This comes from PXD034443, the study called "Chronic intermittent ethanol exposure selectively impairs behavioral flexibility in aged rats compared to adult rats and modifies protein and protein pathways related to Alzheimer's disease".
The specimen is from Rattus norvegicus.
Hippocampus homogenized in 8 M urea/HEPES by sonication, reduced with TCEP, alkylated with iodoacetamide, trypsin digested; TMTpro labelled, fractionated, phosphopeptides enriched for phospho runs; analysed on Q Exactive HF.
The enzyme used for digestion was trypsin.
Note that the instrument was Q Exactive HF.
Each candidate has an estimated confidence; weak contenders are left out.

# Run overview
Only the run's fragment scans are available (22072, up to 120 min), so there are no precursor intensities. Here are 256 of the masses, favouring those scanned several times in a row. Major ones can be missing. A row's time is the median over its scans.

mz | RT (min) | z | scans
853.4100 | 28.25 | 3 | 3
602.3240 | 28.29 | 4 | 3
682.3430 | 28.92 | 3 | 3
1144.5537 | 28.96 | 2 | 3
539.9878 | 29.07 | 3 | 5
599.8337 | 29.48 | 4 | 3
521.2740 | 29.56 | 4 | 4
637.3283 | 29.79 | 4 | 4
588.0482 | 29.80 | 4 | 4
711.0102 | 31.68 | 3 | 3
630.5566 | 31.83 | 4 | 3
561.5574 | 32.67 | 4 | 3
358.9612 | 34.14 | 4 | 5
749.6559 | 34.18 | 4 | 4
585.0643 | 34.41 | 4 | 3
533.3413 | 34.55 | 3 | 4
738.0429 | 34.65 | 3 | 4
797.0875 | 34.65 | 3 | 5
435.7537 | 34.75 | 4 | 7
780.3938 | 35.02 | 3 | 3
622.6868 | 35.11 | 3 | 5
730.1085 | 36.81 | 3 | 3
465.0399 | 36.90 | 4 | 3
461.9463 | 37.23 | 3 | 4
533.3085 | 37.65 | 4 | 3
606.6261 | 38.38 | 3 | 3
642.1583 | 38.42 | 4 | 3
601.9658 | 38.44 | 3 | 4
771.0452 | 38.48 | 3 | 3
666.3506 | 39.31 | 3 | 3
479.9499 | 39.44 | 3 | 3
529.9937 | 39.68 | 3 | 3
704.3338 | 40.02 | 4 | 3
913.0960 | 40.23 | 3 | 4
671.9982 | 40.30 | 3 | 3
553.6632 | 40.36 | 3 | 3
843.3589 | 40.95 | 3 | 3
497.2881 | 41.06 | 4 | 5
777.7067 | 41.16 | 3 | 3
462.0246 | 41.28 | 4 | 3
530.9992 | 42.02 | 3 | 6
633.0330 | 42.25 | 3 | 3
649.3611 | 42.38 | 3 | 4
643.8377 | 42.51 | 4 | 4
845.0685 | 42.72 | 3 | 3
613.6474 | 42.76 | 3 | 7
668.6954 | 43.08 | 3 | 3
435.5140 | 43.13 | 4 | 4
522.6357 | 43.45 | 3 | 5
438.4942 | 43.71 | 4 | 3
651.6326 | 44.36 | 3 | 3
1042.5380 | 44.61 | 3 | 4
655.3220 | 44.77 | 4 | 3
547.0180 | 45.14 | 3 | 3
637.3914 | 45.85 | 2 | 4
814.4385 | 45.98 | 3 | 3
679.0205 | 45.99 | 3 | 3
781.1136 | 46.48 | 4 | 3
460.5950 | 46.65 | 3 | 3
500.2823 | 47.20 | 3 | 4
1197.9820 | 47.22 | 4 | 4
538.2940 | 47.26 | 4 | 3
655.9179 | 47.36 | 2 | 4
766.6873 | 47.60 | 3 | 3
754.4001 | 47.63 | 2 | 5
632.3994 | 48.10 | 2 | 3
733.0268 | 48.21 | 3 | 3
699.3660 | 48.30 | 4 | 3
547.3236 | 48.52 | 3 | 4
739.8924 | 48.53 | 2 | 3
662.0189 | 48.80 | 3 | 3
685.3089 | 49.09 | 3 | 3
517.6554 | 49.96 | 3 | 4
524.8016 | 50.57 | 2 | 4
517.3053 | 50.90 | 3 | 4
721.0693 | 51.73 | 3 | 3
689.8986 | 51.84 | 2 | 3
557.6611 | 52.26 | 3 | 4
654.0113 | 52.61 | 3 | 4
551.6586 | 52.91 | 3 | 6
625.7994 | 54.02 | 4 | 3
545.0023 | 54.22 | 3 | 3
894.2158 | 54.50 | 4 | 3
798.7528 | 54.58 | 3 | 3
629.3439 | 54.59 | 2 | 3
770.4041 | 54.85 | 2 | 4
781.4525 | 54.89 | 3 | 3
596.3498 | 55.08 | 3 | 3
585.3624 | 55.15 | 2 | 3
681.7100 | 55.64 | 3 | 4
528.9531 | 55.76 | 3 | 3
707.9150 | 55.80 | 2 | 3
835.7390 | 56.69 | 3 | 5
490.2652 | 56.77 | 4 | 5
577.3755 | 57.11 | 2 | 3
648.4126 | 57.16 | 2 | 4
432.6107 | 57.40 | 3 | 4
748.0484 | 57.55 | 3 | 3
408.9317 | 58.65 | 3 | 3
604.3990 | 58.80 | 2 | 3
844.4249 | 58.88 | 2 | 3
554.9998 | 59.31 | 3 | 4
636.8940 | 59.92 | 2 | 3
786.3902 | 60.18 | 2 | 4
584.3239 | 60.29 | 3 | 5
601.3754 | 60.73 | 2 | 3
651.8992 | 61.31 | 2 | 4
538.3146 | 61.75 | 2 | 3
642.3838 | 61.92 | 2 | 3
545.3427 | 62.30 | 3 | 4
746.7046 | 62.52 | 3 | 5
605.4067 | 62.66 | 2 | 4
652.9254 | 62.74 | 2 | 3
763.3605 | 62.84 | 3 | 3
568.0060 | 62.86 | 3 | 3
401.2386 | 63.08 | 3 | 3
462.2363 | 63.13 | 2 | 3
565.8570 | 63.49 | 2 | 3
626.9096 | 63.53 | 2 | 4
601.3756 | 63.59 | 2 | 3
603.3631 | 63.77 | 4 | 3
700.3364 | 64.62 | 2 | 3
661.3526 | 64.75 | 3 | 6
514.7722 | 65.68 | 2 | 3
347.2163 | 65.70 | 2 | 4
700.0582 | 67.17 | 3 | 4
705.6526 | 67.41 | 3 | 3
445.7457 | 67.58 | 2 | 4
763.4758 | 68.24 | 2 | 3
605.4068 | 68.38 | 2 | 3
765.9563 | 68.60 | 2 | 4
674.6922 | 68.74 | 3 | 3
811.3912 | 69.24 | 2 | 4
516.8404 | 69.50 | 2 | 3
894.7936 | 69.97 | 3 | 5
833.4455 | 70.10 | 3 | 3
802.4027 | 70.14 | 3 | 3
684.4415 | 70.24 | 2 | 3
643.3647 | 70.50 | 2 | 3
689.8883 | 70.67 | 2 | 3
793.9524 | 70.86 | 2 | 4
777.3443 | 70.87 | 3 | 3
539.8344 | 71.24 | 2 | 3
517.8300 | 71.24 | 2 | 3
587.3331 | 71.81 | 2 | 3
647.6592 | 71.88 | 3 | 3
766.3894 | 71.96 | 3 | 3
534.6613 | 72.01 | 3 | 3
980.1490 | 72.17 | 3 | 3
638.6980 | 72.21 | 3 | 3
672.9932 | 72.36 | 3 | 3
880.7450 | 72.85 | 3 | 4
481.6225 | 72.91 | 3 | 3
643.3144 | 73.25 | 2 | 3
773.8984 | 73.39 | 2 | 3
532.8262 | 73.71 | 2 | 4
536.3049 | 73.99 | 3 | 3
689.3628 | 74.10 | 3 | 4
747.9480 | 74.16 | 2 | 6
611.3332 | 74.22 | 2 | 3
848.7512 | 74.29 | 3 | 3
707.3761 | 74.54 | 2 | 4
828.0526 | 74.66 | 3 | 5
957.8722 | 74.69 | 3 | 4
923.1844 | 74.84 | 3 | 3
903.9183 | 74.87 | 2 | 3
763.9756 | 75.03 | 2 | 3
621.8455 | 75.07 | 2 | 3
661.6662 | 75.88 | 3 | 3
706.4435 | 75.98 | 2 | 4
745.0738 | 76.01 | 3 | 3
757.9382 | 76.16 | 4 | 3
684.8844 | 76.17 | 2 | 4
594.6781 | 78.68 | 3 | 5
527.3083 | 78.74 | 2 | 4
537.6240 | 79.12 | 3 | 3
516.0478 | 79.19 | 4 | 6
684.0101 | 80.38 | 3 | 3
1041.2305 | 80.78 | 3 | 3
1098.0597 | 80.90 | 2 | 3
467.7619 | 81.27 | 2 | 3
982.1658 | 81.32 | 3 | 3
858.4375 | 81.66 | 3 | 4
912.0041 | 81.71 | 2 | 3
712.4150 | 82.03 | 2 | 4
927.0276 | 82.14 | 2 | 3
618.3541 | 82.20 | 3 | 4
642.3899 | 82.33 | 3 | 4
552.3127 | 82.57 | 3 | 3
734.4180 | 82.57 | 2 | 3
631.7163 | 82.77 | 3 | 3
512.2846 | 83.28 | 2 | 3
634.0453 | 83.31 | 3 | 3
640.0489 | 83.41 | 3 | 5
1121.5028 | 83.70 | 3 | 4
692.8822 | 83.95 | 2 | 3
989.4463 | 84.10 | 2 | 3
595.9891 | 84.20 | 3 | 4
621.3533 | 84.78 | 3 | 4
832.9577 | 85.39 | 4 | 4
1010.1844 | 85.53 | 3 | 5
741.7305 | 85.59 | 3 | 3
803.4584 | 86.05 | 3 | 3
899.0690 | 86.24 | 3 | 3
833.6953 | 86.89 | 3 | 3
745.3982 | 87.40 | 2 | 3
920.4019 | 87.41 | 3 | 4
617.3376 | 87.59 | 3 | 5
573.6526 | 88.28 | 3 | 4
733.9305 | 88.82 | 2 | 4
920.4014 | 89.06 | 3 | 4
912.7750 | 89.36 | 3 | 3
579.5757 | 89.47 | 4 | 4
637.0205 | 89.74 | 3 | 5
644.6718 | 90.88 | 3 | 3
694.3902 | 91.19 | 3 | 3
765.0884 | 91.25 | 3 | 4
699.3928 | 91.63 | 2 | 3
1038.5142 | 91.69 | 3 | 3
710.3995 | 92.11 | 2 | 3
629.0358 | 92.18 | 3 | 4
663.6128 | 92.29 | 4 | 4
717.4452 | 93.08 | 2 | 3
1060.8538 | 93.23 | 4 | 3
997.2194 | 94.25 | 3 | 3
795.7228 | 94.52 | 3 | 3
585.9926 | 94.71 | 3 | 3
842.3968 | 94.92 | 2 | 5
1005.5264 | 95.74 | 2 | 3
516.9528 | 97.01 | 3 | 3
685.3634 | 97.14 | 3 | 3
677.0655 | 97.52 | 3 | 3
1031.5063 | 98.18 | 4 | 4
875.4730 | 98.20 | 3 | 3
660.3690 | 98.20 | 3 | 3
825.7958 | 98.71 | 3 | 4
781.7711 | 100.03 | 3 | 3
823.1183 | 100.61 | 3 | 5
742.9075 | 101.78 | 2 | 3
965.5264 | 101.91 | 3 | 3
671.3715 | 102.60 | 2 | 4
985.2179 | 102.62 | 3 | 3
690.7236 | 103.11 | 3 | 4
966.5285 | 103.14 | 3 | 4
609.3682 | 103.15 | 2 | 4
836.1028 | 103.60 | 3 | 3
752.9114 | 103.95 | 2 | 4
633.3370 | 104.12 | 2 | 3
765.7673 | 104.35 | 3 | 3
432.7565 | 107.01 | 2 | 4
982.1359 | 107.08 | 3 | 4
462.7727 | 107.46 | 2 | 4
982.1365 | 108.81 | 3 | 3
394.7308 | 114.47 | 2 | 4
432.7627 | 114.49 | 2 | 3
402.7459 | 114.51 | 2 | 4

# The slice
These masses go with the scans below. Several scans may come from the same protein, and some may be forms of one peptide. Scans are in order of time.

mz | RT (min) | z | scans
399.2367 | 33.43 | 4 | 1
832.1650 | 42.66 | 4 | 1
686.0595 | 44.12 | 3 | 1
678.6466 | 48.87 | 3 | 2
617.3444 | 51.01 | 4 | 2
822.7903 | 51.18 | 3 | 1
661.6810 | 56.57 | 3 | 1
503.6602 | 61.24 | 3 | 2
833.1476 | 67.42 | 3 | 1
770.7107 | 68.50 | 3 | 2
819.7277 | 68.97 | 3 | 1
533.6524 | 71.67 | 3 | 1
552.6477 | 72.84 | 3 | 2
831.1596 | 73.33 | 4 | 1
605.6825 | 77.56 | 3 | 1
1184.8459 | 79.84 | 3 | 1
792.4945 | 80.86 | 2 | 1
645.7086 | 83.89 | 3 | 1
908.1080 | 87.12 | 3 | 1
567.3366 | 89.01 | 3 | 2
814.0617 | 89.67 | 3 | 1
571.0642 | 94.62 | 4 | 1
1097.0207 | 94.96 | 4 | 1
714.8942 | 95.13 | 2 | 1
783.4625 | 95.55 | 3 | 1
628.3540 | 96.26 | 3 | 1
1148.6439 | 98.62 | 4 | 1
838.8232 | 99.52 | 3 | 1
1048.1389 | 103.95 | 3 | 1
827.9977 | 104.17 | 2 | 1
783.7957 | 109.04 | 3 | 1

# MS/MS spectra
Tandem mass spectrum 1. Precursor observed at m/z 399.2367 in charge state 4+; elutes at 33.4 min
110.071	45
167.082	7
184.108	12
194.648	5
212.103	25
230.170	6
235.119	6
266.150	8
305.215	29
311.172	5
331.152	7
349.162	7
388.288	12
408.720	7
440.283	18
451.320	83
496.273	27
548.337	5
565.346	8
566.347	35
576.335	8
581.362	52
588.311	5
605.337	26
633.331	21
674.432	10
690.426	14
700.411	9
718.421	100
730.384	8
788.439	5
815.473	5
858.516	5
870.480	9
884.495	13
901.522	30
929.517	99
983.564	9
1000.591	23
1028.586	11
Ranked matches:
1. (tmtpro)-IYHPNVDK(tmtpro) | 99%
Ion assignments: {"b3": 718.42, "b5": 929.52, "y1": 451.32, "b2": 581.36, "Imm-H": 110.07, "y2": 566.35, "a5": 901.52, "intact tag": 305.22, "internal PN": 212.10, "a6": 1000.59, "a3": 690.43, "internal PN-28": 184.11, "b6": 1028.59, "b3-18": 700.41, "internal HPN": 349.16, "internal HP": 235.12, "internal PNV": 311.17, "y2-18": 548.34, "b4": 815.47}

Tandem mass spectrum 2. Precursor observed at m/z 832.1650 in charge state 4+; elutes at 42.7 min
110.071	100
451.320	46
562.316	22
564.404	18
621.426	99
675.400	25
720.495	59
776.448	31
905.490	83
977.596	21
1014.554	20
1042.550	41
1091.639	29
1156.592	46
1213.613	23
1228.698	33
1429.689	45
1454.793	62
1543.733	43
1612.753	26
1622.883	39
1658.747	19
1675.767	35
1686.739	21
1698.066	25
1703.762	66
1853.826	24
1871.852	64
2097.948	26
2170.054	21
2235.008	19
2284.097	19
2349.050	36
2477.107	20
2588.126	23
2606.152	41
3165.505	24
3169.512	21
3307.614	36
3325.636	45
Ranked matches:
1. (tmtpro)-EQLTEHNGTDNC(cam)PAPEHNQEVGLK(tmtpro) | 99%
Ion assignments: {"Imm-H": 110.07, "y3": 621.43, "b5": 905.49, "b12": 1703.76, "b14": 1871.85, "y10": 1454.79, "y4": 720.50, "y1": 451.32, "b7": 1156.59, "precursor": 3325.64, "b10": 1429.69, "b11": 1543.73, "b6": 1042.55, "b20": 2606.15, "y12": 1622.88, "b18": 2349.05, "a12": 1675.77, "y8": 1228.70, "b4": 776.45, "y7": 1091.64, "b16": 2097.95, "b3": 675.40, "b14-18": 1853.83, "b8": 1213.61, "b20-18": 2588.13, "b2": 562.32, "y6": 977.60, "y17": 2170.05, "b12-17": 1686.74, "b19": 2477.11, "a6": 1014.55, "y18": 2284.10, "b17": 2235.01, "y2": 564.40}

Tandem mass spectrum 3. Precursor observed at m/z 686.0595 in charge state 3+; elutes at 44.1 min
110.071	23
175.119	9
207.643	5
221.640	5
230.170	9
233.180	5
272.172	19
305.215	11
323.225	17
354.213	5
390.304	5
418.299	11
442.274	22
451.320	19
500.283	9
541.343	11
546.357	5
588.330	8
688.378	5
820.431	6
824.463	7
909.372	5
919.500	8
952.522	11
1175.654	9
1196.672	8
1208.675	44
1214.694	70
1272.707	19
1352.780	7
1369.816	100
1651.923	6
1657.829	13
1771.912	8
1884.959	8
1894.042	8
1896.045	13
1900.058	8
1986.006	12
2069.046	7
Ranked matches: unidentified

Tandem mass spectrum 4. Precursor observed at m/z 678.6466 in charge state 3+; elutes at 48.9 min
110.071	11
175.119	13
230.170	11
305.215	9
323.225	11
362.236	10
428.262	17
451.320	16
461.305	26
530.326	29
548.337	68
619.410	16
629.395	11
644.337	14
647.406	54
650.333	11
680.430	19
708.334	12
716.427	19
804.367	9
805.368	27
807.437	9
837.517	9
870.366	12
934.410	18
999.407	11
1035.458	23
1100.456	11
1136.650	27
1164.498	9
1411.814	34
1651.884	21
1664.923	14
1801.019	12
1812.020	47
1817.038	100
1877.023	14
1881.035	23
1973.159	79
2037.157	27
Ranked matches:
1. (tmtpro)-GVSVC(cam)ETEC(cam)TDM(ox)GLR | 99%
Ion assignments: {"b3": 548.34, "b4": 647.41, "b3-18": 530.33, "b2": 461.31, "y4-64": 428.26, "a4": 619.41, "y6-64": 644.34, "y1": 175.12, "y6": 708.33, "b4-18": 629.40, "b1": 362.24, "y7-64": 804.37, "intact tag": 305.22, "b5": 807.44}

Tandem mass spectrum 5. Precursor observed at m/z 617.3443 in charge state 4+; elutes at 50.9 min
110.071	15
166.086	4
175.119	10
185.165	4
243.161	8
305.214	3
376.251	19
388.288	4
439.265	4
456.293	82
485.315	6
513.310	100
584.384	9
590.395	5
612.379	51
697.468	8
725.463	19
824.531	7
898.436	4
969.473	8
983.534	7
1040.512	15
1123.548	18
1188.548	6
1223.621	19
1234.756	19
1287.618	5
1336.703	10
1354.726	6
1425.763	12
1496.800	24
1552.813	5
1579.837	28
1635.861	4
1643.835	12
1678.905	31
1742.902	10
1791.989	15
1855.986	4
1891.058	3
Ranked matches:
1. (tmtpro)-AHVIVM(ox)AATNRPNSIDPALR | 90%
Ion assignments: {"b2": 513.31, "y4": 456.29, "b3": 612.38, "b13-17": 1678.91, "b1": 376.25, "b4": 725.46, "Imm-H": 110.07, "y12-17": 1336.70, "y1": 175.12, "a3": 584.38, "a4": 697.47, "b5": 824.53, "a2": 485.32, "y4-17": 439.27, "intact tag": 305.21}

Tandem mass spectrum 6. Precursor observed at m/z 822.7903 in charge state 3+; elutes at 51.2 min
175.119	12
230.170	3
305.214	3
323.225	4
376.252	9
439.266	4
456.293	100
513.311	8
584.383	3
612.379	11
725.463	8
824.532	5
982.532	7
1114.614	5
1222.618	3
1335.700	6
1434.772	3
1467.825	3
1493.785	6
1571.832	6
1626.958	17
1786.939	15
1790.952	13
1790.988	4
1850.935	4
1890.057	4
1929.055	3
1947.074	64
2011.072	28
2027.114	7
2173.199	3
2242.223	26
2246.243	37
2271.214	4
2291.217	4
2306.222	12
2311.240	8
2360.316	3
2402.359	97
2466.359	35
Same neutral mass as scan 5, at another charge and at about the same time. Shared peaks include scan 5's b1, b2, b3, b4, b5, y1 and y4.
Ranked matches:
1. (tmtpro)-AHVIVM(ox)AATNRPNSIDPALR | 90%
Ion assignments: {"y4": 456.29, "b16-64": 1947.07, "precursor": 2466.36, "b16": 2011.07, "y1": 175.12, "b3": 612.38, "b1": 376.25, "b4": 725.46, "b2": 513.31, "y9": 982.53, "y19-64": 2027.11, "b5": 824.53, "y17-64": 1790.99, "y4-17": 439.27, "y18-64": 1890.06, "a3": 584.38, "intact tag": 305.21}

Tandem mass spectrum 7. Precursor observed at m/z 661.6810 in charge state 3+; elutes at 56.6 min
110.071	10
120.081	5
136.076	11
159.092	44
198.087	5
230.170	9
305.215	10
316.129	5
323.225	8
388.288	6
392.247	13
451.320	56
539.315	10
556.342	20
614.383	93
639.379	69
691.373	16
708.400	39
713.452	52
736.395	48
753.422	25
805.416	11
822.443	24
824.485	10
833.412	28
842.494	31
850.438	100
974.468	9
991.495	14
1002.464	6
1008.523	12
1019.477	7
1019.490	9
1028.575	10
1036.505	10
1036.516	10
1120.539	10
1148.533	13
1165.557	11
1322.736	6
Ranked matches: no confident match

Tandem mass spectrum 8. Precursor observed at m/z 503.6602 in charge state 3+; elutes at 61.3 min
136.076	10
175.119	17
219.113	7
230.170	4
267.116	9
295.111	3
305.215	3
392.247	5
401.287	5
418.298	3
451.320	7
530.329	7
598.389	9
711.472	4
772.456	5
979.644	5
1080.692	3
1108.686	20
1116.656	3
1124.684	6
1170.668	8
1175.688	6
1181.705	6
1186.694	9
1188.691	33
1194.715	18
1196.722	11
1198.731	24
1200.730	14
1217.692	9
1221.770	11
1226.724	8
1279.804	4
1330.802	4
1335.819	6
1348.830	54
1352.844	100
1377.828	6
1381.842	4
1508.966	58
Ranked matches:
1. (tmtpro)-K(tmtpro)LEELIR | 45%
2. (tmtpro)-K(tmtpro)LEEIIR | 25%
3. (tmtpro)-K(tmtpro)EIEILR | 15%
4. something else | 15%
Ion assignments for the first candidate: {"precursor": 1508.97, "b4": 1108.69, "y1": 175.12, "b5": 1221.77, "y4": 530.33, "y3": 401.29, "b3": 979.64, "y6": 772.46, "intact tag": 305.22, "a4": 1080.69}

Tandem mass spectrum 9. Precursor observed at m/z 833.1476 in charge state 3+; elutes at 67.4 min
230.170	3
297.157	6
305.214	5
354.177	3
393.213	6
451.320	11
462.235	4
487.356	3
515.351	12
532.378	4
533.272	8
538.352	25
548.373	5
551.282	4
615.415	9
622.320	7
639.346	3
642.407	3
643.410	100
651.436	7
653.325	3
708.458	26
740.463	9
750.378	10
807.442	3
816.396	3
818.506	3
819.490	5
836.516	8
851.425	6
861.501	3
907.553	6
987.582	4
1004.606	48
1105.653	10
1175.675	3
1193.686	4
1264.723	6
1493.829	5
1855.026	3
Ranked matches:
1. (tmtpro)-PLQPPPTSAAQTPAQGLSK(tmtpro) | 99%
Ion assignments: {"b3": 643.41, "y7": 1004.61, "y4": 708.46, "y2": 538.35, "b2": 515.35, "y1": 451.32, "y8": 1105.65, "b4": 740.46, "a3": 615.42, "y5": 836.52, "y3": 651.44, "y6": 907.55, "internal PAQ": 297.16, "b10": 1264.72, "internal PPPT": 393.21, "b12": 1493.83, "intact tag": 305.21, "b9": 1193.69, "internal PPPTSA": 551.28, "y7-17": 987.58, "b9-18": 1175.68, "y5-18": 818.51, "internal PAQG": 354.18, "a2": 487.36, "y16": 1855.03}

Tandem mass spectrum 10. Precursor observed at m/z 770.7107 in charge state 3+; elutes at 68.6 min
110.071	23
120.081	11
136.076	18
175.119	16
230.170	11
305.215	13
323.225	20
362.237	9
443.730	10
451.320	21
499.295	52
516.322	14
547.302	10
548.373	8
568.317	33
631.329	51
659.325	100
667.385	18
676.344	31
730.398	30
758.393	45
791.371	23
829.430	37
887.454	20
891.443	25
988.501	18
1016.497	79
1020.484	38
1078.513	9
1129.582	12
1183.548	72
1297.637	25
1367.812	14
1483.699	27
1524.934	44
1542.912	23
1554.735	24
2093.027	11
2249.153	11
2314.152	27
Ranked matches:
1. (tmtpro)-GHC(cam)VAGEIYEVDEQMLR | 99%
Ion assignments: {"b3": 659.33, "b2": 499.30, "a3": 631.33, "b4": 758.39, "b5": 829.43, "y5": 676.34, "a4": 730.40, "Imm-H": 110.07, "y6": 791.37, "Imm-Y": 136.08, "y1": 175.12, "intact tag": 305.22, "b6(2+)": 443.73, "y4": 547.30, "b1": 362.24}

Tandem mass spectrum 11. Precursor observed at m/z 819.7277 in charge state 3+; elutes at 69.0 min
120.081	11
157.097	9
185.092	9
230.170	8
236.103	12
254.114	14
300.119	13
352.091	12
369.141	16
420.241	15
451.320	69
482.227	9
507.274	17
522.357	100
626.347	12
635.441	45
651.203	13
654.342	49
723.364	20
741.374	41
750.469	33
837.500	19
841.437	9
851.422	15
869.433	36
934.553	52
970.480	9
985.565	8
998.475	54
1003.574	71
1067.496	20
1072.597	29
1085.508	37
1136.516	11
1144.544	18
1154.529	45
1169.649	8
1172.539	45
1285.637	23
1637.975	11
Ranked matches:
1. (tmtpro)-DSFSQESSPSS(ph)PSDLAK(tmtpro) | 90%
2. (tmtpro)-DSFSQESSPS(ph)SPSDLAK(tmtpro) | 5%
Positional isomers that this scan does not fully resolve.
Ion assignments for the first candidate: {"y2": 522.36, "y7-98": 1003.57, "y1": 451.32, "b6": 998.48, "y6": 934.55, "b3": 654.34, "y3": 635.44, "b8-18": 1154.53, "b8": 1172.54, "b4": 741.37, "b7": 1085.51, "b5": 869.43, "y4": 750.47, "y9": 1285.64, "b7-18": 1067.50, "b4-18": 723.36, "y5": 837.50, "a8": 1144.54, "b2": 507.27, "b1": 420.24, "b5-18": 851.42, "internal PSS(ph)PSD": 651.20, "internal PSD": 300.12, "internal PSS(ph)": 352.09, "a3": 626.35, "Imm-F": 120.08, "internal SP": 185.09, "a5": 841.44, "y16-98(2+)": 970.48, "internal SP-28": 157.10}

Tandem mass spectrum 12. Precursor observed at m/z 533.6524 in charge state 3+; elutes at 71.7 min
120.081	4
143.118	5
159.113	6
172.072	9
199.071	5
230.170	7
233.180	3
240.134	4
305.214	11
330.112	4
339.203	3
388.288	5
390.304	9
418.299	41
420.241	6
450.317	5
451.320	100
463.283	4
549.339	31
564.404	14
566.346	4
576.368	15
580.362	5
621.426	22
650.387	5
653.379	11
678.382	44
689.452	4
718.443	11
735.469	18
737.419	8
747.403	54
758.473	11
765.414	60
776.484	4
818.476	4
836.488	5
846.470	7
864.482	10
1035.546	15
Ranked matches:
1. (tmtpro)-IMESVNGLK(tmtpro) | 99%
Ion assignments: {"y1": 451.32, "b4": 765.41, "b4-18": 747.40, "b3": 678.38, "b1": 418.30, "b2": 549.34, "y3": 621.43, "y4": 735.47, "b7": 1035.55, "y2": 564.40, "y4-17": 718.44, "intact tag": 305.21, "b5": 864.48, "internal NG": 172.07, "a1": 390.30, "a4": 737.42, "b5-18": 846.47, "a3": 650.39, "a5": 836.49}

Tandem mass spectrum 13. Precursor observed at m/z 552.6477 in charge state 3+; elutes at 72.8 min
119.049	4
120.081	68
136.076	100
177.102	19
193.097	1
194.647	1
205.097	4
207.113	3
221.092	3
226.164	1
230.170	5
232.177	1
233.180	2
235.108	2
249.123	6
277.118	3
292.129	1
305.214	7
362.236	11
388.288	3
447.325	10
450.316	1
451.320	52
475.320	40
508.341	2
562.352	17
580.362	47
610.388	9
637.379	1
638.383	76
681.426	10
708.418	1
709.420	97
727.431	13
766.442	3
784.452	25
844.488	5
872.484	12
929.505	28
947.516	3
Ranked matches:
1. (tmtpro)-GIYAYGFEK(tmtpro) | 99%
Ion assignments: {"Imm-Y": 136.08, "b4": 709.42, "b3": 638.38, "Imm-F": 120.08, "y1": 451.32, "y2": 580.36, "b2": 475.32, "b6": 929.51, "y4": 784.45, "internal GF-28": 177.10, "y2-18": 562.35, "y3": 727.43, "b5": 872.48, "b1": 362.24, "a2": 447.33, "a4": 681.43, "a3": 610.39, "intact tag": 305.21, "internal FE-28": 249.12, "a5": 844.49, "internal GF": 205.10, "internal YG": 221.09, "internal FE": 277.12, "y5": 947.52, "internal YA-28": 207.11, "y4-18": 766.44, "internal YA": 235.11, "internal AYG": 292.13, "y1(2+)": 226.16, "internal YG-28": 193.10}

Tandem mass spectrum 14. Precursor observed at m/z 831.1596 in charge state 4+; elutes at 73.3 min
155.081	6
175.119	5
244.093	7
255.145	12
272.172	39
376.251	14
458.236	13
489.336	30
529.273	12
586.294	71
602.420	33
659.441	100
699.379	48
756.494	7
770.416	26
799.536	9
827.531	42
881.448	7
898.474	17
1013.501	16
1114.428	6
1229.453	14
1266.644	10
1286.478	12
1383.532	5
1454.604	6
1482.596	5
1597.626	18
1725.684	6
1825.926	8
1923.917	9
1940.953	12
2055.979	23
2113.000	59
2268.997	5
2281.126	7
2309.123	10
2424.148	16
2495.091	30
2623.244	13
Ranked matches:
1. (tmtpro)-ALLGPAPEDDDERAADDGPVDQALGAGEPR | 99%
Ion assignments: {"b4": 659.44, "y6": 586.29, "b18": 2113.00, "y7": 699.38, "b6": 827.53, "y2": 272.17, "b3": 602.42, "y24": 2495.09, "b2": 489.34, "y8": 770.42, "b17": 2055.98, "y9": 898.47, "b21": 2424.15, "y10": 1013.50, "b1": 376.25, "y4": 458.24, "b23": 2623.24, "b16": 1940.95, "y5": 529.27, "y2-17": 255.15, "b20": 2309.12, "y13": 1266.64, "a6": 799.54, "y19": 1923.92, "b15": 1825.93, "b5": 756.49, "y9-17": 881.45, "internal DQ": 244.09, "a20": 2281.13, "internal GP": 155.08, "y1": 175.12, "y22": 2269.00}

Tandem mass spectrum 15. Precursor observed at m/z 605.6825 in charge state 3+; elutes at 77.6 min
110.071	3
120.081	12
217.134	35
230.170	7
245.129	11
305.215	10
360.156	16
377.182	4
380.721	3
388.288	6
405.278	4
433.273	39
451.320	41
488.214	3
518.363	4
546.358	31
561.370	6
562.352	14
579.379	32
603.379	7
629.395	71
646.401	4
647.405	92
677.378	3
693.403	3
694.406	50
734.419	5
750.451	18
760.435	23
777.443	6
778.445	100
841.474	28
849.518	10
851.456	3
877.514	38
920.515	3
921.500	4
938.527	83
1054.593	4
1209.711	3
Ranked matches:
1. (tmtpro)-QITMVPFDQK(tmtpro) | 99%
Ion assignments: {"b4": 778.45, "b3": 647.41, "y5": 938.53, "b3-18": 629.40, "y3": 694.41, "y1": 451.32, "b1": 433.27, "b5": 877.51, "internal PF-28": 217.13, "y2": 579.38, "b2": 546.36, "y4": 841.47, "b4-18": 760.44, "a4": 750.45, "internal PFD": 360.16, "y2-17": 562.35, "Imm-F": 120.08, "internal PF": 245.13, "a5": 849.52, "intact tag": 305.22, "y2-18": 561.37, "y5-17": 921.50, "a2": 518.36, "a1": 405.28, "y3-17": 677.38, "internal PFDQ": 488.21, "y5-18": 920.52}

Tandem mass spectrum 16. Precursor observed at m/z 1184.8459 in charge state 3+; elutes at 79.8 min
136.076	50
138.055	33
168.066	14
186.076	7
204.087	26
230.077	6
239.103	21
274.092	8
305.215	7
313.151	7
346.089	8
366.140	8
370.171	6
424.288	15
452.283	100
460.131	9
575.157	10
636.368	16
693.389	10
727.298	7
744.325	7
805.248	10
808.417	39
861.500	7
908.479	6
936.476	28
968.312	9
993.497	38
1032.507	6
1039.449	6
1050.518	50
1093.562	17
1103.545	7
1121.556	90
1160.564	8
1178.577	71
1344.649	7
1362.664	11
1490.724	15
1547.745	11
Ranked matches:
1. (tmtpro)-FPSGN(deam)QGGAGPSQGSGGGTGGNVYTEDNDDDLYG | 90%
Ion assignments: {"b1": 452.28, "b9": 1121.56, "b10": 1178.58, "b8": 1050.52, "Imm-Y": 136.08, "b5": 808.42, "b7": 993.50, "b6": 936.48, "y2": 239.10, "a9": 1093.56, "b3": 636.37, "a1": 424.29, "b13": 1490.72, "b12": 1362.66, "b14": 1547.75, "b4": 693.39, "internal DNDD": 460.13, "internal DDD": 346.09, "b10-18": 1160.56, "intact tag": 305.22, "b12-18": 1344.65, "internal PSQ": 313.15, "b9-18": 1103.55, "internal DN": 230.08, "b8-18": 1032.51, "internal GPSQ": 370.17, "a6": 908.48}

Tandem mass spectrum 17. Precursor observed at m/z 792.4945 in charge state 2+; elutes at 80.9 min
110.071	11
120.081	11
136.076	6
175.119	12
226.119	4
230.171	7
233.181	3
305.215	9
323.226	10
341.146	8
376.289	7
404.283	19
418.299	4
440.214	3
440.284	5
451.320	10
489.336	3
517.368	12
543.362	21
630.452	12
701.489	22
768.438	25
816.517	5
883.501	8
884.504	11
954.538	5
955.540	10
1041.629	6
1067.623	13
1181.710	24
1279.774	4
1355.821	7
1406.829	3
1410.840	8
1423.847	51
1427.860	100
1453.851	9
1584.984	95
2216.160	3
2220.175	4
Ranked matches:
1. (tmtpro)-VLLAPQDVVVAR | 99%
Ion assignments: {"y7-18": 768.44, "b4": 701.49, "y5": 543.36, "b1": 404.28, "y10": 1067.62, "b2": 517.37, "b3": 630.45, "y1": 175.12, "intact tag": 305.22, "y8": 883.50, "internal PQD": 341.15, "a1": 376.29, "b7": 1041.63, "y9": 954.54, "internal PQDV": 440.21}

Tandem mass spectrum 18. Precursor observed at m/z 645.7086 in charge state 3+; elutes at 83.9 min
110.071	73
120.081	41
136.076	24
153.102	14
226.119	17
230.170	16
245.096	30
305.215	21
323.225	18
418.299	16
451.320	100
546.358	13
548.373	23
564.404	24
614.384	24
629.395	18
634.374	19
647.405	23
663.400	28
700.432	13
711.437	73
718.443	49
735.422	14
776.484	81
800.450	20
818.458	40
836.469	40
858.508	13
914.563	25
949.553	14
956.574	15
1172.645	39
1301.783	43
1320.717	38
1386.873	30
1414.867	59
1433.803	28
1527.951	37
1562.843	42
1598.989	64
Ranked matches:
1. (tmtpro)-TLDTTLQFPYK(tmtpro) | 98%
Ion assignments: {"y1": 451.32, "y3": 711.44, "Imm-F": 120.08, "b5-18": 818.46, "b5": 836.47, "y2": 614.38, "Imm-Y": 136.08, "intact tag": 305.22, "b3": 634.37, "b6": 949.55, "b4": 735.42, "y4": 858.51}
Probably co-isolated: (tmtpro)-LQTAPVPM(ox)PDLK(tmtpro), charge 3, m/z 645.38; its peaks: b2 546.36, y2 564.40, b3 647.41, b4 718.44, y4 776.48, b6 914.56

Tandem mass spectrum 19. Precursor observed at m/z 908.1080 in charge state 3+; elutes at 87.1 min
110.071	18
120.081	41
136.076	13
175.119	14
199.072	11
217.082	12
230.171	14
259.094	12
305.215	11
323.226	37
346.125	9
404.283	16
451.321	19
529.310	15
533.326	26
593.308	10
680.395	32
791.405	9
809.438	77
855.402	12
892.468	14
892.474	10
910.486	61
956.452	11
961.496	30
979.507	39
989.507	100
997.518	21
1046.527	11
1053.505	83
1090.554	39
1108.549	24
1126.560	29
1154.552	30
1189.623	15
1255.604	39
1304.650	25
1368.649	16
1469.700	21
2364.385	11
Ranked matches:
1. (tmtpro)-VEFETSEEVDVTPTFDTM(ox)GLR | 99%
Ion assignments: {"y9-64": 989.51, "y9": 1053.51, "b4": 809.44, "b5": 910.49, "Imm-F": 120.08, "y10-64": 1090.55, "b6-18": 979.51, "b8": 1255.60, "b3": 680.40, "y10": 1154.55, "b7": 1126.56, "b2": 533.33, "y12-64": 1304.65, "b7-18": 1108.55, "b10": 1469.70, "b6": 997.52, "b1": 404.28, "y12": 1368.65, "y5-64": 529.31, "y11-64": 1189.62, "y1": 175.12, "internal EE": 259.09, "y7": 855.40, "internal SE": 217.08, "intact tag": 305.22, "y8": 956.45, "internal SE-18": 199.07, "b5-18": 892.47, "y5": 593.31, "internal SEE": 346.13, "y7-64": 791.41}

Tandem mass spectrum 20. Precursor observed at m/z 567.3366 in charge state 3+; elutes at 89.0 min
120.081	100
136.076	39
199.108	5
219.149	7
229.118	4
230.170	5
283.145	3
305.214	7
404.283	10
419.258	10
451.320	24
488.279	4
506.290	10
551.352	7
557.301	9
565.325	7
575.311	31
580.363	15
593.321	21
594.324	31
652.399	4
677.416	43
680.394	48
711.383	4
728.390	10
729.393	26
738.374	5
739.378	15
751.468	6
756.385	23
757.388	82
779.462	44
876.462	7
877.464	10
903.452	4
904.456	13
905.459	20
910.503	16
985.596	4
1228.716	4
Ranked matches:
1. (tmtpro)-VFEVMLPEK(tmtpro) | 99%
Ion assignments: {"Imm-F": 120.08, "b3": 680.39, "b4": 779.46, "y3": 677.42, "y1": 451.32, "b5": 910.50, "y2": 580.36, "b1": 404.28, "b2": 551.35, "intact tag": 305.21, "a4": 751.47, "internal EV": 229.12, "a3": 652.40}

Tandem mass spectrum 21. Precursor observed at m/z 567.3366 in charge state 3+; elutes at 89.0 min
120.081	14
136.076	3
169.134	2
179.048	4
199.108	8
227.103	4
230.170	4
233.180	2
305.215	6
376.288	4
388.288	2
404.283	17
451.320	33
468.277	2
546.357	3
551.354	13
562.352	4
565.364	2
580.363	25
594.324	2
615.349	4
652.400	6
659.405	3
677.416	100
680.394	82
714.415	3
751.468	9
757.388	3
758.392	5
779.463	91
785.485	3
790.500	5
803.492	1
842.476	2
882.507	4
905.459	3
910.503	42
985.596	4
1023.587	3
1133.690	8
The same precursor as scan 20 and at about the same time. Shared peaks include scan 20's b1, b2, b3, b4, b5, y1, y2 and y3.
Ranked matches:
1. (tmtpro)-VFEVMLPEK(tmtpro) | 99%
Ion assignments: {"y3": 677.42, "b4": 779.46, "b3": 680.39, "b5": 910.50, "y1": 451.32, "y2": 580.36, "b1": 404.28, "Imm-F": 120.08, "b2": 551.35, "a4": 751.47, "internal PE-28": 199.11, "a3": 652.40, "intact tag": 305.22, "y4": 790.50, "internal PE": 227.10, "a1": 376.29, "y2-18": 562.35, "a5": 882.51, "y3-18": 659.41, "b6": 1023.59}

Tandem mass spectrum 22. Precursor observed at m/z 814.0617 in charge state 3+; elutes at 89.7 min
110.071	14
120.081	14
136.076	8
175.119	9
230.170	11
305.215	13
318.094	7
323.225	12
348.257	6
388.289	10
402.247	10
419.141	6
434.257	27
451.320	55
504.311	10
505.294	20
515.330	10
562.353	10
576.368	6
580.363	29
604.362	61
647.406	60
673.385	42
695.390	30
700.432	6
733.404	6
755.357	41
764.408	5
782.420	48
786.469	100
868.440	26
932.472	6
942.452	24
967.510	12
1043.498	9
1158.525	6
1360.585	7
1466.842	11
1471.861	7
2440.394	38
Ranked matches:
1. (tmtpro)-EAVC(triox)IVLSDDTC(cam)SDEK(tmtpro) | 90%
Ion assignments: {"b3": 604.36, "y1": 451.32, "y4": 782.42, "b4": 755.36, "y3": 695.39, "y2": 580.36, "b1": 434.26, "b5": 868.44, "y5": 942.45, "b2": 505.29, "intact tag": 305.22, "b6": 967.51, "y2-18": 562.35, "y6": 1043.50, "y9": 1360.59, "internal SDD": 318.09, "y7": 1158.53, "internal SDDT": 419.14, "a3": 576.37, "y4-18": 764.41}

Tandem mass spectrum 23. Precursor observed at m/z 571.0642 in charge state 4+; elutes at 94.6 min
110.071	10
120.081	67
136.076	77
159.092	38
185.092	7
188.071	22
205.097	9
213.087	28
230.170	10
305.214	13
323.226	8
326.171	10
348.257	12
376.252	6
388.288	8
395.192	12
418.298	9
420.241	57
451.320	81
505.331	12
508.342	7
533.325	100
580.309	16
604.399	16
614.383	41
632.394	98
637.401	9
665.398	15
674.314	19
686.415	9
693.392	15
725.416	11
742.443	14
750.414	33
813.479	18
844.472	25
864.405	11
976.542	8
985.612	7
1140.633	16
Ranked matches:
1. (tmtpro)-DLVPDLSNFYAQYK(tmtpro) | 99%
Ion assignments: {"b2": 533.33, "b3": 632.39, "y1": 451.32, "Imm-Y": 136.08, "Imm-F": 120.08, "b1": 420.24, "y2": 614.38, "internal PD": 213.09, "b5": 844.47, "internal PDLSNF": 674.31, "y4": 813.48, "a3": 604.40, "y3": 742.44, "intact tag": 305.21, "a2": 505.33, "y3-17": 725.42, "internal PDL": 326.17, "y5": 976.54, "internal PD-28": 185.09}

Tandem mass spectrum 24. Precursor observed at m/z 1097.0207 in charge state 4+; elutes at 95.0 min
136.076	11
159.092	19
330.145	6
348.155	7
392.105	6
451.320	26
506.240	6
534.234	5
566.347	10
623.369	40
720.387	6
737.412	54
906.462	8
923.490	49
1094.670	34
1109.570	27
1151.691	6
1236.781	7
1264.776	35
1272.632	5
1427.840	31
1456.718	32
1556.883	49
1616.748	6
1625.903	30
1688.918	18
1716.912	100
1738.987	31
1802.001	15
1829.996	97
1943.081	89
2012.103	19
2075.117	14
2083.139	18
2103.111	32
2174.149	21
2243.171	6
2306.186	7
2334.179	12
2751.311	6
Ranked matches:
1. (tmtpro)-EK(tmtpro)LDGLYEC(cam)ILC(cam)AC(cam)C(cam)STSC(cam)PSYWWNGDK(tmtpro) | 95%
Ion assignments: {"b9": 1716.91, "b10": 1830.00, "b11": 1943.08, "y4": 737.41, "b8": 1556.88, "y5": 923.49, "y3": 623.37, "b6": 1264.78, "b4": 1094.67, "b12": 2103.11, "y9": 1456.72, "b7": 1427.84, "y6": 1109.57, "y1": 451.32, "b13": 2174.15, "Imm-W": 159.09, "a9": 1688.92, "a10": 1802.00, "a12": 2075.12, "b14": 2334.18, "Imm-Y": 136.08, "y2": 566.35, "y5-17": 906.46, "a14": 2306.19, "a6": 1236.78, "internal PSY": 348.16, "internal PSY-18": 330.15, "internal C(cam)AC(cam)": 392.11, "b5": 1151.69, "b18-18": 2751.31, "y10": 1616.75, "y4-17": 720.39, "y7": 1272.63, "internal PSYW": 534.23}

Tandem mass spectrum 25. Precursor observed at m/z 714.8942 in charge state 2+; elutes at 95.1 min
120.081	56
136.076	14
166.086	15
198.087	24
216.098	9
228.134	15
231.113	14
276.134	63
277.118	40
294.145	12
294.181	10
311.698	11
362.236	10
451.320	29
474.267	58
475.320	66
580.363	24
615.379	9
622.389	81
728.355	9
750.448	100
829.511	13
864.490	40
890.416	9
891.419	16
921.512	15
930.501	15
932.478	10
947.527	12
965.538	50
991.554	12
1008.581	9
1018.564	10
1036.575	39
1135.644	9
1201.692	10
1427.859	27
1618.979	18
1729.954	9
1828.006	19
Ranked matches:
1. (tmtpro)-GLFQNTAVQF | 99%
Ion assignments: {"b4": 750.45, "b3": 622.39, "b2": 475.32, "y2-18": 276.13, "Imm-F": 120.08, "b6": 965.54, "b5": 864.49, "y2-17": 277.12, "b7": 1036.58, "internal NT-18": 198.09, "internal VQ": 228.13, "y1": 166.09, "b6-18": 947.53, "y2": 294.15, "b1": 362.24, "b7-18": 1018.56, "b8": 1135.64, "internal NT": 216.10, "a7": 1008.58}

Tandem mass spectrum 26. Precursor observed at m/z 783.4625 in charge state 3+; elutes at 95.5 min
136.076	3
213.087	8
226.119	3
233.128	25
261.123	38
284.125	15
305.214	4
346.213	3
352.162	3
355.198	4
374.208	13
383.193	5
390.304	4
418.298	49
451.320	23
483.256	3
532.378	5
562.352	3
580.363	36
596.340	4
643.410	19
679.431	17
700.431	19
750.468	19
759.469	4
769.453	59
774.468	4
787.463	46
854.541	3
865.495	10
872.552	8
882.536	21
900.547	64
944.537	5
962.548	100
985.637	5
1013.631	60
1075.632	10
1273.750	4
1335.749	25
Ranked matches:
1. (tmtpro)-LPQGSLIPYLPDAVEK(tmtpro) | 99%
Ion assignments: {"y6": 962.55, "b6": 900.55, "b7": 1013.63, "b5-18": 769.45, "b1": 418.30, "b5": 787.46, "internal PY": 261.12, "y2": 580.36, "y9": 1335.75, "internal PY-28": 233.13, "y1": 451.32, "b6-18": 882.54, "y4": 750.47, "b4": 700.43, "b3": 643.41, "y3": 679.43, "internal PDA": 284.13, "internal IPY": 374.21, "y7": 1075.63, "y5": 865.50, "internal PD": 213.09, "a6": 872.55, "a7": 985.64, "y6-18": 944.54, "internal PDAV": 383.19, "a1": 390.30, "b9": 1273.75, "intact tag": 305.21, "a5": 759.47, "internal PQGSLI": 596.34, "y2-18": 562.35, "internal PQ": 226.12, "Imm-Y": 136.08, "internal PQGSL": 483.26}

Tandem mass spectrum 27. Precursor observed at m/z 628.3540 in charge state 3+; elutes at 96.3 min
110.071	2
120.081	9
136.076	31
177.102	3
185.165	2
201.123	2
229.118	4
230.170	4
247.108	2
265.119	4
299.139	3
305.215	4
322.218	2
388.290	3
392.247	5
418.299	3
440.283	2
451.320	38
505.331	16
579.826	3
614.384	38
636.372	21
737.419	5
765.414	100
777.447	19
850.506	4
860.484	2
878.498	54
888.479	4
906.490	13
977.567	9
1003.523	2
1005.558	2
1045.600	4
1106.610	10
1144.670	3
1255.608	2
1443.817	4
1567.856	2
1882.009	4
Ranked matches:
1. (tmtpro)-SLMELVEYYK(tmtpro) | 99%
Ion assignments: {"b4": 765.41, "b5": 878.50, "y1": 451.32, "y2": 614.38, "Imm-Y": 136.08, "b3": 636.37, "y3": 777.45, "b2": 505.33, "y4": 906.49, "b7": 1106.61, "b6": 977.57, "a4": 737.42, "b1": 392.25, "a5": 850.51, "y4-18": 888.48, "intact tag": 305.22, "internal VE": 229.12, "internal VE-28": 201.12, "y5": 1005.56, "b5-18": 860.48}

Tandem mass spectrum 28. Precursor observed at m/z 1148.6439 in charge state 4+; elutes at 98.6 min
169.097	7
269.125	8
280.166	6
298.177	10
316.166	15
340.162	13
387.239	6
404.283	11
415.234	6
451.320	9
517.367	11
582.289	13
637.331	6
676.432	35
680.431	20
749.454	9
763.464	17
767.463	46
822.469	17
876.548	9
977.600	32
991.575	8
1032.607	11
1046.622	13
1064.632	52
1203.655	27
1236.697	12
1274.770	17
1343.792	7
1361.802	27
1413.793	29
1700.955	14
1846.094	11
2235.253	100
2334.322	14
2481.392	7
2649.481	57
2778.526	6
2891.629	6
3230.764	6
Ranked matches:
1. (tmtpro)-VLYSPISPLSPGNALEPAFVPYEK(tmtpro)PLPDDISPQK(tmtpro) | 99%
Ion assignments: {"y14": 2235.25, "y18": 2649.48, "b7": 1064.63, "b4": 767.46, "y3": 676.43, "b6": 977.60, "y10": 1413.79, "y8": 1203.66, "b10": 1361.80, "b3": 680.43, "y4": 763.46, "internal PYEK(tmtpro)": 822.47, "b9": 1274.77, "internal PAF": 316.17, "y15": 2334.32, "b14": 1700.96, "b7-18": 1046.62, "internal PGNALE": 582.29, "internal PGNA": 340.16, "b2": 517.37, "internal PYEK(tmtpro)PL": 1032.61, "b1": 404.28, "y11": 1846.09, "internal SPI": 298.18, "y5": 876.55, "b4-18": 749.45, "y1": 451.32, "internal PGN": 269.13, "y6": 991.58, "b10-18": 1343.79, "y16": 2481.39, "internal PA": 169.10, "y19": 2778.53, "y24": 3230.76, "internal SPI-18": 280.17, "internal PAFV": 415.23, "y20": 2891.63}

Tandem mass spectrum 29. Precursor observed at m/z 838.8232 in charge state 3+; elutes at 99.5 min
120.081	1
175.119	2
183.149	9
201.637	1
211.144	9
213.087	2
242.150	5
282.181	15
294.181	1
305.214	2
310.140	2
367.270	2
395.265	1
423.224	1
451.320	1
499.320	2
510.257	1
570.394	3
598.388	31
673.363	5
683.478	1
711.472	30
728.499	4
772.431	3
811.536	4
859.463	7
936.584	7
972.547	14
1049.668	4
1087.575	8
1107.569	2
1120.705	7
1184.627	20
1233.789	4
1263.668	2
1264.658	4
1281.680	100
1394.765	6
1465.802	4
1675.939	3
Ranked matches:
1. (tmtpro)-PPVLQPLALPPDLSVGQALER | 99%
Ion assignments: {"y12": 1281.68, "b3": 598.39, "b4": 711.47, "y11": 1184.63, "internal PLA": 282.18, "y9": 972.55, "internal PL-28": 183.15, "internal PL": 211.14, "y10": 1087.58, "b8": 1120.71, "b6": 936.58, "y8": 859.46, "y13": 1394.77, "y6": 673.36, "internal LQ": 242.15, "y14": 1465.80, "b7": 1049.67, "y12-17": 1264.66, "b9": 1233.79, "y16": 1675.94, "a3": 570.39, "y7": 772.43, "b2": 499.32, "y1": 175.12, "y12-18": 1263.67, "intact tag": 305.21, "internal PD": 213.09, "internal PPD": 310.14, "a4": 683.48, "internal LPPD": 423.22, "internal PPDLS": 510.26, "internal PLAL": 395.27}

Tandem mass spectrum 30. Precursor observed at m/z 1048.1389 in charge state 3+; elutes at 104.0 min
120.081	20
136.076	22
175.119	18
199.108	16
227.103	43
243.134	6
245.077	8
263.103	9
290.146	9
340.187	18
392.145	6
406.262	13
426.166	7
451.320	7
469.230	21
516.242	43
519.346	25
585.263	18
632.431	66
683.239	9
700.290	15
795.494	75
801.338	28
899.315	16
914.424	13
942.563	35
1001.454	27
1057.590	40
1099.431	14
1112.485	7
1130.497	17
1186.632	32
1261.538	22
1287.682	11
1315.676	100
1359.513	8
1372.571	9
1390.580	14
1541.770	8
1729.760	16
Ranked matches:
1. (tmtpro)-TILYFDEEPELEMESLTDS(ph)PEDR | 99%
Ion assignments: {"b8": 1315.68, "b4": 795.49, "b3": 632.43, "internal EP": 227.10, "y4": 516.24, "b6": 1057.59, "b5": 942.56, "b7": 1186.63, "y9-98": 1001.45, "b2": 519.35, "Imm-Y": 136.08, "y11-98": 1261.54, "internal EPEL": 469.23, "Imm-F": 120.08, "internal PEL": 340.19, "y5-98": 585.26, "y1": 175.12, "y10-98": 1130.50, "y7": 899.32, "y15-98": 1729.76, "internal EP-28": 199.11, "y6-98": 700.29, "y12-98": 1390.58, "y9": 1099.43, "y8-98": 914.42, "b1": 406.26, "a8": 1287.68, "y5": 683.24, "internal FD": 263.10, "y2": 290.15, "internal DE": 245.08, "y11": 1359.51, "b10": 1541.77, "internal YFD": 426.17, "internal FDE": 392.15, "internal EL": 243.13}

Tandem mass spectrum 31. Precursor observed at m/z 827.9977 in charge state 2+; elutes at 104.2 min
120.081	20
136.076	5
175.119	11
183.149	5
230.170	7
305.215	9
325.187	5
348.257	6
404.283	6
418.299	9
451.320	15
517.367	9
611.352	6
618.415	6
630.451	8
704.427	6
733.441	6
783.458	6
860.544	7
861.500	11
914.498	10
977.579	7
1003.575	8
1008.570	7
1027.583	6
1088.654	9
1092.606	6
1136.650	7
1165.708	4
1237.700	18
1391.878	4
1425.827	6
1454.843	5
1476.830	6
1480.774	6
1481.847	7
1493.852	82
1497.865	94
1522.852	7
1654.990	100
Ranked matches:
1. (tmtpro)-LTYTMILNLLR | 90%
Ion assignments: {"precursor": 1654.99, "y10": 1237.70, "y1": 175.12, "b5": 914.50, "intact tag": 305.22, "b1": 418.30, "y9": 1136.65, "b6": 1027.58, "b4": 783.46, "Imm-Y": 136.08}

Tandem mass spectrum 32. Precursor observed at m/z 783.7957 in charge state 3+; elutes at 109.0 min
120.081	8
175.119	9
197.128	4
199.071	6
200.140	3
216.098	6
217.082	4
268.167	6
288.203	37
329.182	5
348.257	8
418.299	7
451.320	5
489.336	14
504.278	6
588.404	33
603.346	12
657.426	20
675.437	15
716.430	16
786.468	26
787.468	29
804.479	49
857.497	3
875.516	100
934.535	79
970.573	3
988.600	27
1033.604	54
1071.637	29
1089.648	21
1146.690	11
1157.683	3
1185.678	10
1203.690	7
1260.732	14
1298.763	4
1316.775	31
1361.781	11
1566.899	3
Ranked matches:
1. (tmtpro)-LAVSEALTNLVFALVTDLR | 99%
Ion assignments: {"b6": 875.52, "y8": 934.54, "y9": 1033.60, "b5": 804.48, "y2": 288.20, "b3": 588.40, "b10": 1316.78, "y7": 787.47, "b8-18": 1071.64, "b7": 988.60, "b5-18": 786.47, "b8": 1089.65, "b4-18": 657.43, "y6": 716.43, "b4": 675.44, "y11": 1260.73, "b2": 489.34, "y5": 603.35, "y12": 1361.78, "y10": 1146.69, "b9-18": 1185.68, "y1": 175.12, "Imm-F": 120.08, "b1": 418.30, "b9": 1203.69, "y4": 504.28, "internal TN": 216.10, "internal SE-18": 199.07, "internal LTN": 329.18, "internal SE": 217.08, "b10-18": 1298.76}

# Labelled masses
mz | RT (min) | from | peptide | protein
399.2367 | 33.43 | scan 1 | (tmtpro)-IYHPNVDK(tmtpro) | Ube2n
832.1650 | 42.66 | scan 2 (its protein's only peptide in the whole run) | (tmtpro)-EQLTEHNGTDNC(cam)PAPEHNQEVGLK(tmtpro) | Gkap1 (rests on one peptide)
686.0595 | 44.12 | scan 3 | unknown | -
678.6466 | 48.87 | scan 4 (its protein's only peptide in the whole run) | (tmtpro)-GVSVC(cam)ETEC(cam)TDM(ox)GLR | Mtarc2 (rests on one peptide)
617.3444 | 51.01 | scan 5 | (tmtpro)-AHVIVM(ox)AATNRPNSIDPALR | Vcp
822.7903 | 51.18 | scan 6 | (tmtpro)-AHVIVM(ox)AATNRPNSIDPALR | Vcp
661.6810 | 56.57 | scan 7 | unknown | -
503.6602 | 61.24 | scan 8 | (tmtpro)-K(tmtpro)LEELIR (only a guess) | Skic2, if the peptide is right
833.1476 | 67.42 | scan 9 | (tmtpro)-PLQPPPTSAAQTPAQGLSK(tmtpro) | Pclo
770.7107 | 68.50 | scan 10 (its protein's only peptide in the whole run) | (tmtpro)-GHC(cam)VAGEIYEVDEQMLR | Ggact (rests on one peptide)
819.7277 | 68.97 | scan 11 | (tmtpro)-DSFSQESSPSS(ph)PSDLAK(tmtpro) (site uncertain) | Pclo
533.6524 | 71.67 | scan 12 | (tmtpro)-IMESVNGLK(tmtpro) | Skic2
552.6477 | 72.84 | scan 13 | (tmtpro)-GIYAYGFEK(tmtpro) | Eif4a3 (or a close relative)
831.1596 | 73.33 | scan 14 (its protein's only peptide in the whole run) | (tmtpro)-ALLGPAPEDDDERAADDGPVDQALGAGEPR | Kifbp (rests on one peptide)
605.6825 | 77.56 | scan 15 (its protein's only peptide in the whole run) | (tmtpro)-QITMVPFDQK(tmtpro) | Arhgap26 (rests on one peptide)
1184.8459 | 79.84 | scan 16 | (tmtpro)-FPSGN(deam)QGGAGPSQGSGGGTGGNVYTEDNDDDLYG | Vcp
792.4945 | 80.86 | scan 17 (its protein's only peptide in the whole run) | (tmtpro)-VLLAPQDVVVAR | Ptk7 (rests on one peptide)
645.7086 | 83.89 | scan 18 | (tmtpro)-TLDTTLQFPYK(tmtpro) | Vav3
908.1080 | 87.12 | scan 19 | (tmtpro)-VEFETSEEVDVTPTFDTM(ox)GLR | Eif4a3
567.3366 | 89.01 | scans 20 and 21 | (tmtpro)-VFEVMLPEK(tmtpro) | Sacs
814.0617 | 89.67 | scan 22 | (tmtpro)-EAVC(triox)IVLSDDTC(cam)SDEK(tmtpro) | Vcp
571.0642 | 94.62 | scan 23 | (tmtpro)-DLVPDLSNFYAQYK(tmtpro) | Sdhb
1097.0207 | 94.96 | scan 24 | (tmtpro)-EK(tmtpro)LDGLYEC(cam)ILC(cam)AC(cam)C(cam)STSC(cam)PSYWWNGDK(tmtpro) | Sdhb
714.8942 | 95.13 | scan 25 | (tmtpro)-GLFQNTAVQF | FAD synthase (A6J6F7)
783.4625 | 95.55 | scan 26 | (tmtpro)-LPQGSLIPYLPDAVEK(tmtpro) | FAD synthase (A6J6F7)
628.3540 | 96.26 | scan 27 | (tmtpro)-SLMELVEYYK(tmtpro) | Vav3
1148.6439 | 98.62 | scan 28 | (tmtpro)-VLYSPISPLSPGNALEPAFVPYEK(tmtpro)PLPDDISPQK(tmtpro) | Pclo
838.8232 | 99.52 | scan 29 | (tmtpro)-PPVLQPLALPPDLSVGQALER | Pfas
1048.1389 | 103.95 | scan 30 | (tmtpro)-TILYFDEEPELEMESLTDS(ph)PEDR | Pclo
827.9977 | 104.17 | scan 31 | (tmtpro)-LTYTMILNLLR | Skic2
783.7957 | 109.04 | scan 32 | (tmtpro)-LAVSEALTNLVFALVTDLR | Pfas

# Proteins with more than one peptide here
- Scans 5, 6, 16 and 22: 3 peptides of Transitional endoplasmic reticulum ATPase (Vcp, P46462). These scans cover residues 66-81, 339-358 and 773-806 of its 806 residues.
- Scans 9, 11, 28 and 30: 4 peptides of Protein piccolo (Pclo, Q9JKS6). These scans cover residues 502-520, 1343-1359, 1636-1658 and 3568-3601 of its 5085 residues.
- Scans 12 and 31: 2 peptides of SKI2 subunit of superkiller complex (Skic2, A0ABK0KVJ4). These scans cover residues 743-753 and 826-834 of its 1244 residues. Scan 8 may belong here too.
- Scans 13 and 19: 2 peptides of Eukaryotic initiation factor 4A-III (Eif4a3, Q3B8Q2). These scans cover residues 26-46 and 52-60 of its 411 residues. 1 of the peptides could also come from a close relative.
- Scans 18 and 27: 2 peptides of Vav guanine nucleotide exchange factor 3 (Vav3, F1LWB1). These scans cover residues 738-747 and 757-767 of its 875 residues.
- Scans 23 and 24: 2 peptides of Succinate dehydrogenase [ubiquinone] iron-sulfur subunit, mitochondrial (Sdhb, P21913). These scans cover residues 140-153 and 180-207 of its 282 residues.
- Scans 25 and 26: 2 peptides of FAD synthase (rCG_62600, A6J6F7). These scans cover residues 173-182 and 249-264 of its 552 residues.
- Scans 29 and 32: 2 peptides of Phosphoribosylformylglycinamidine synthase (Pfas, D4AB17). These scans cover residues 646-666 and 741-759 of its 1337 residues.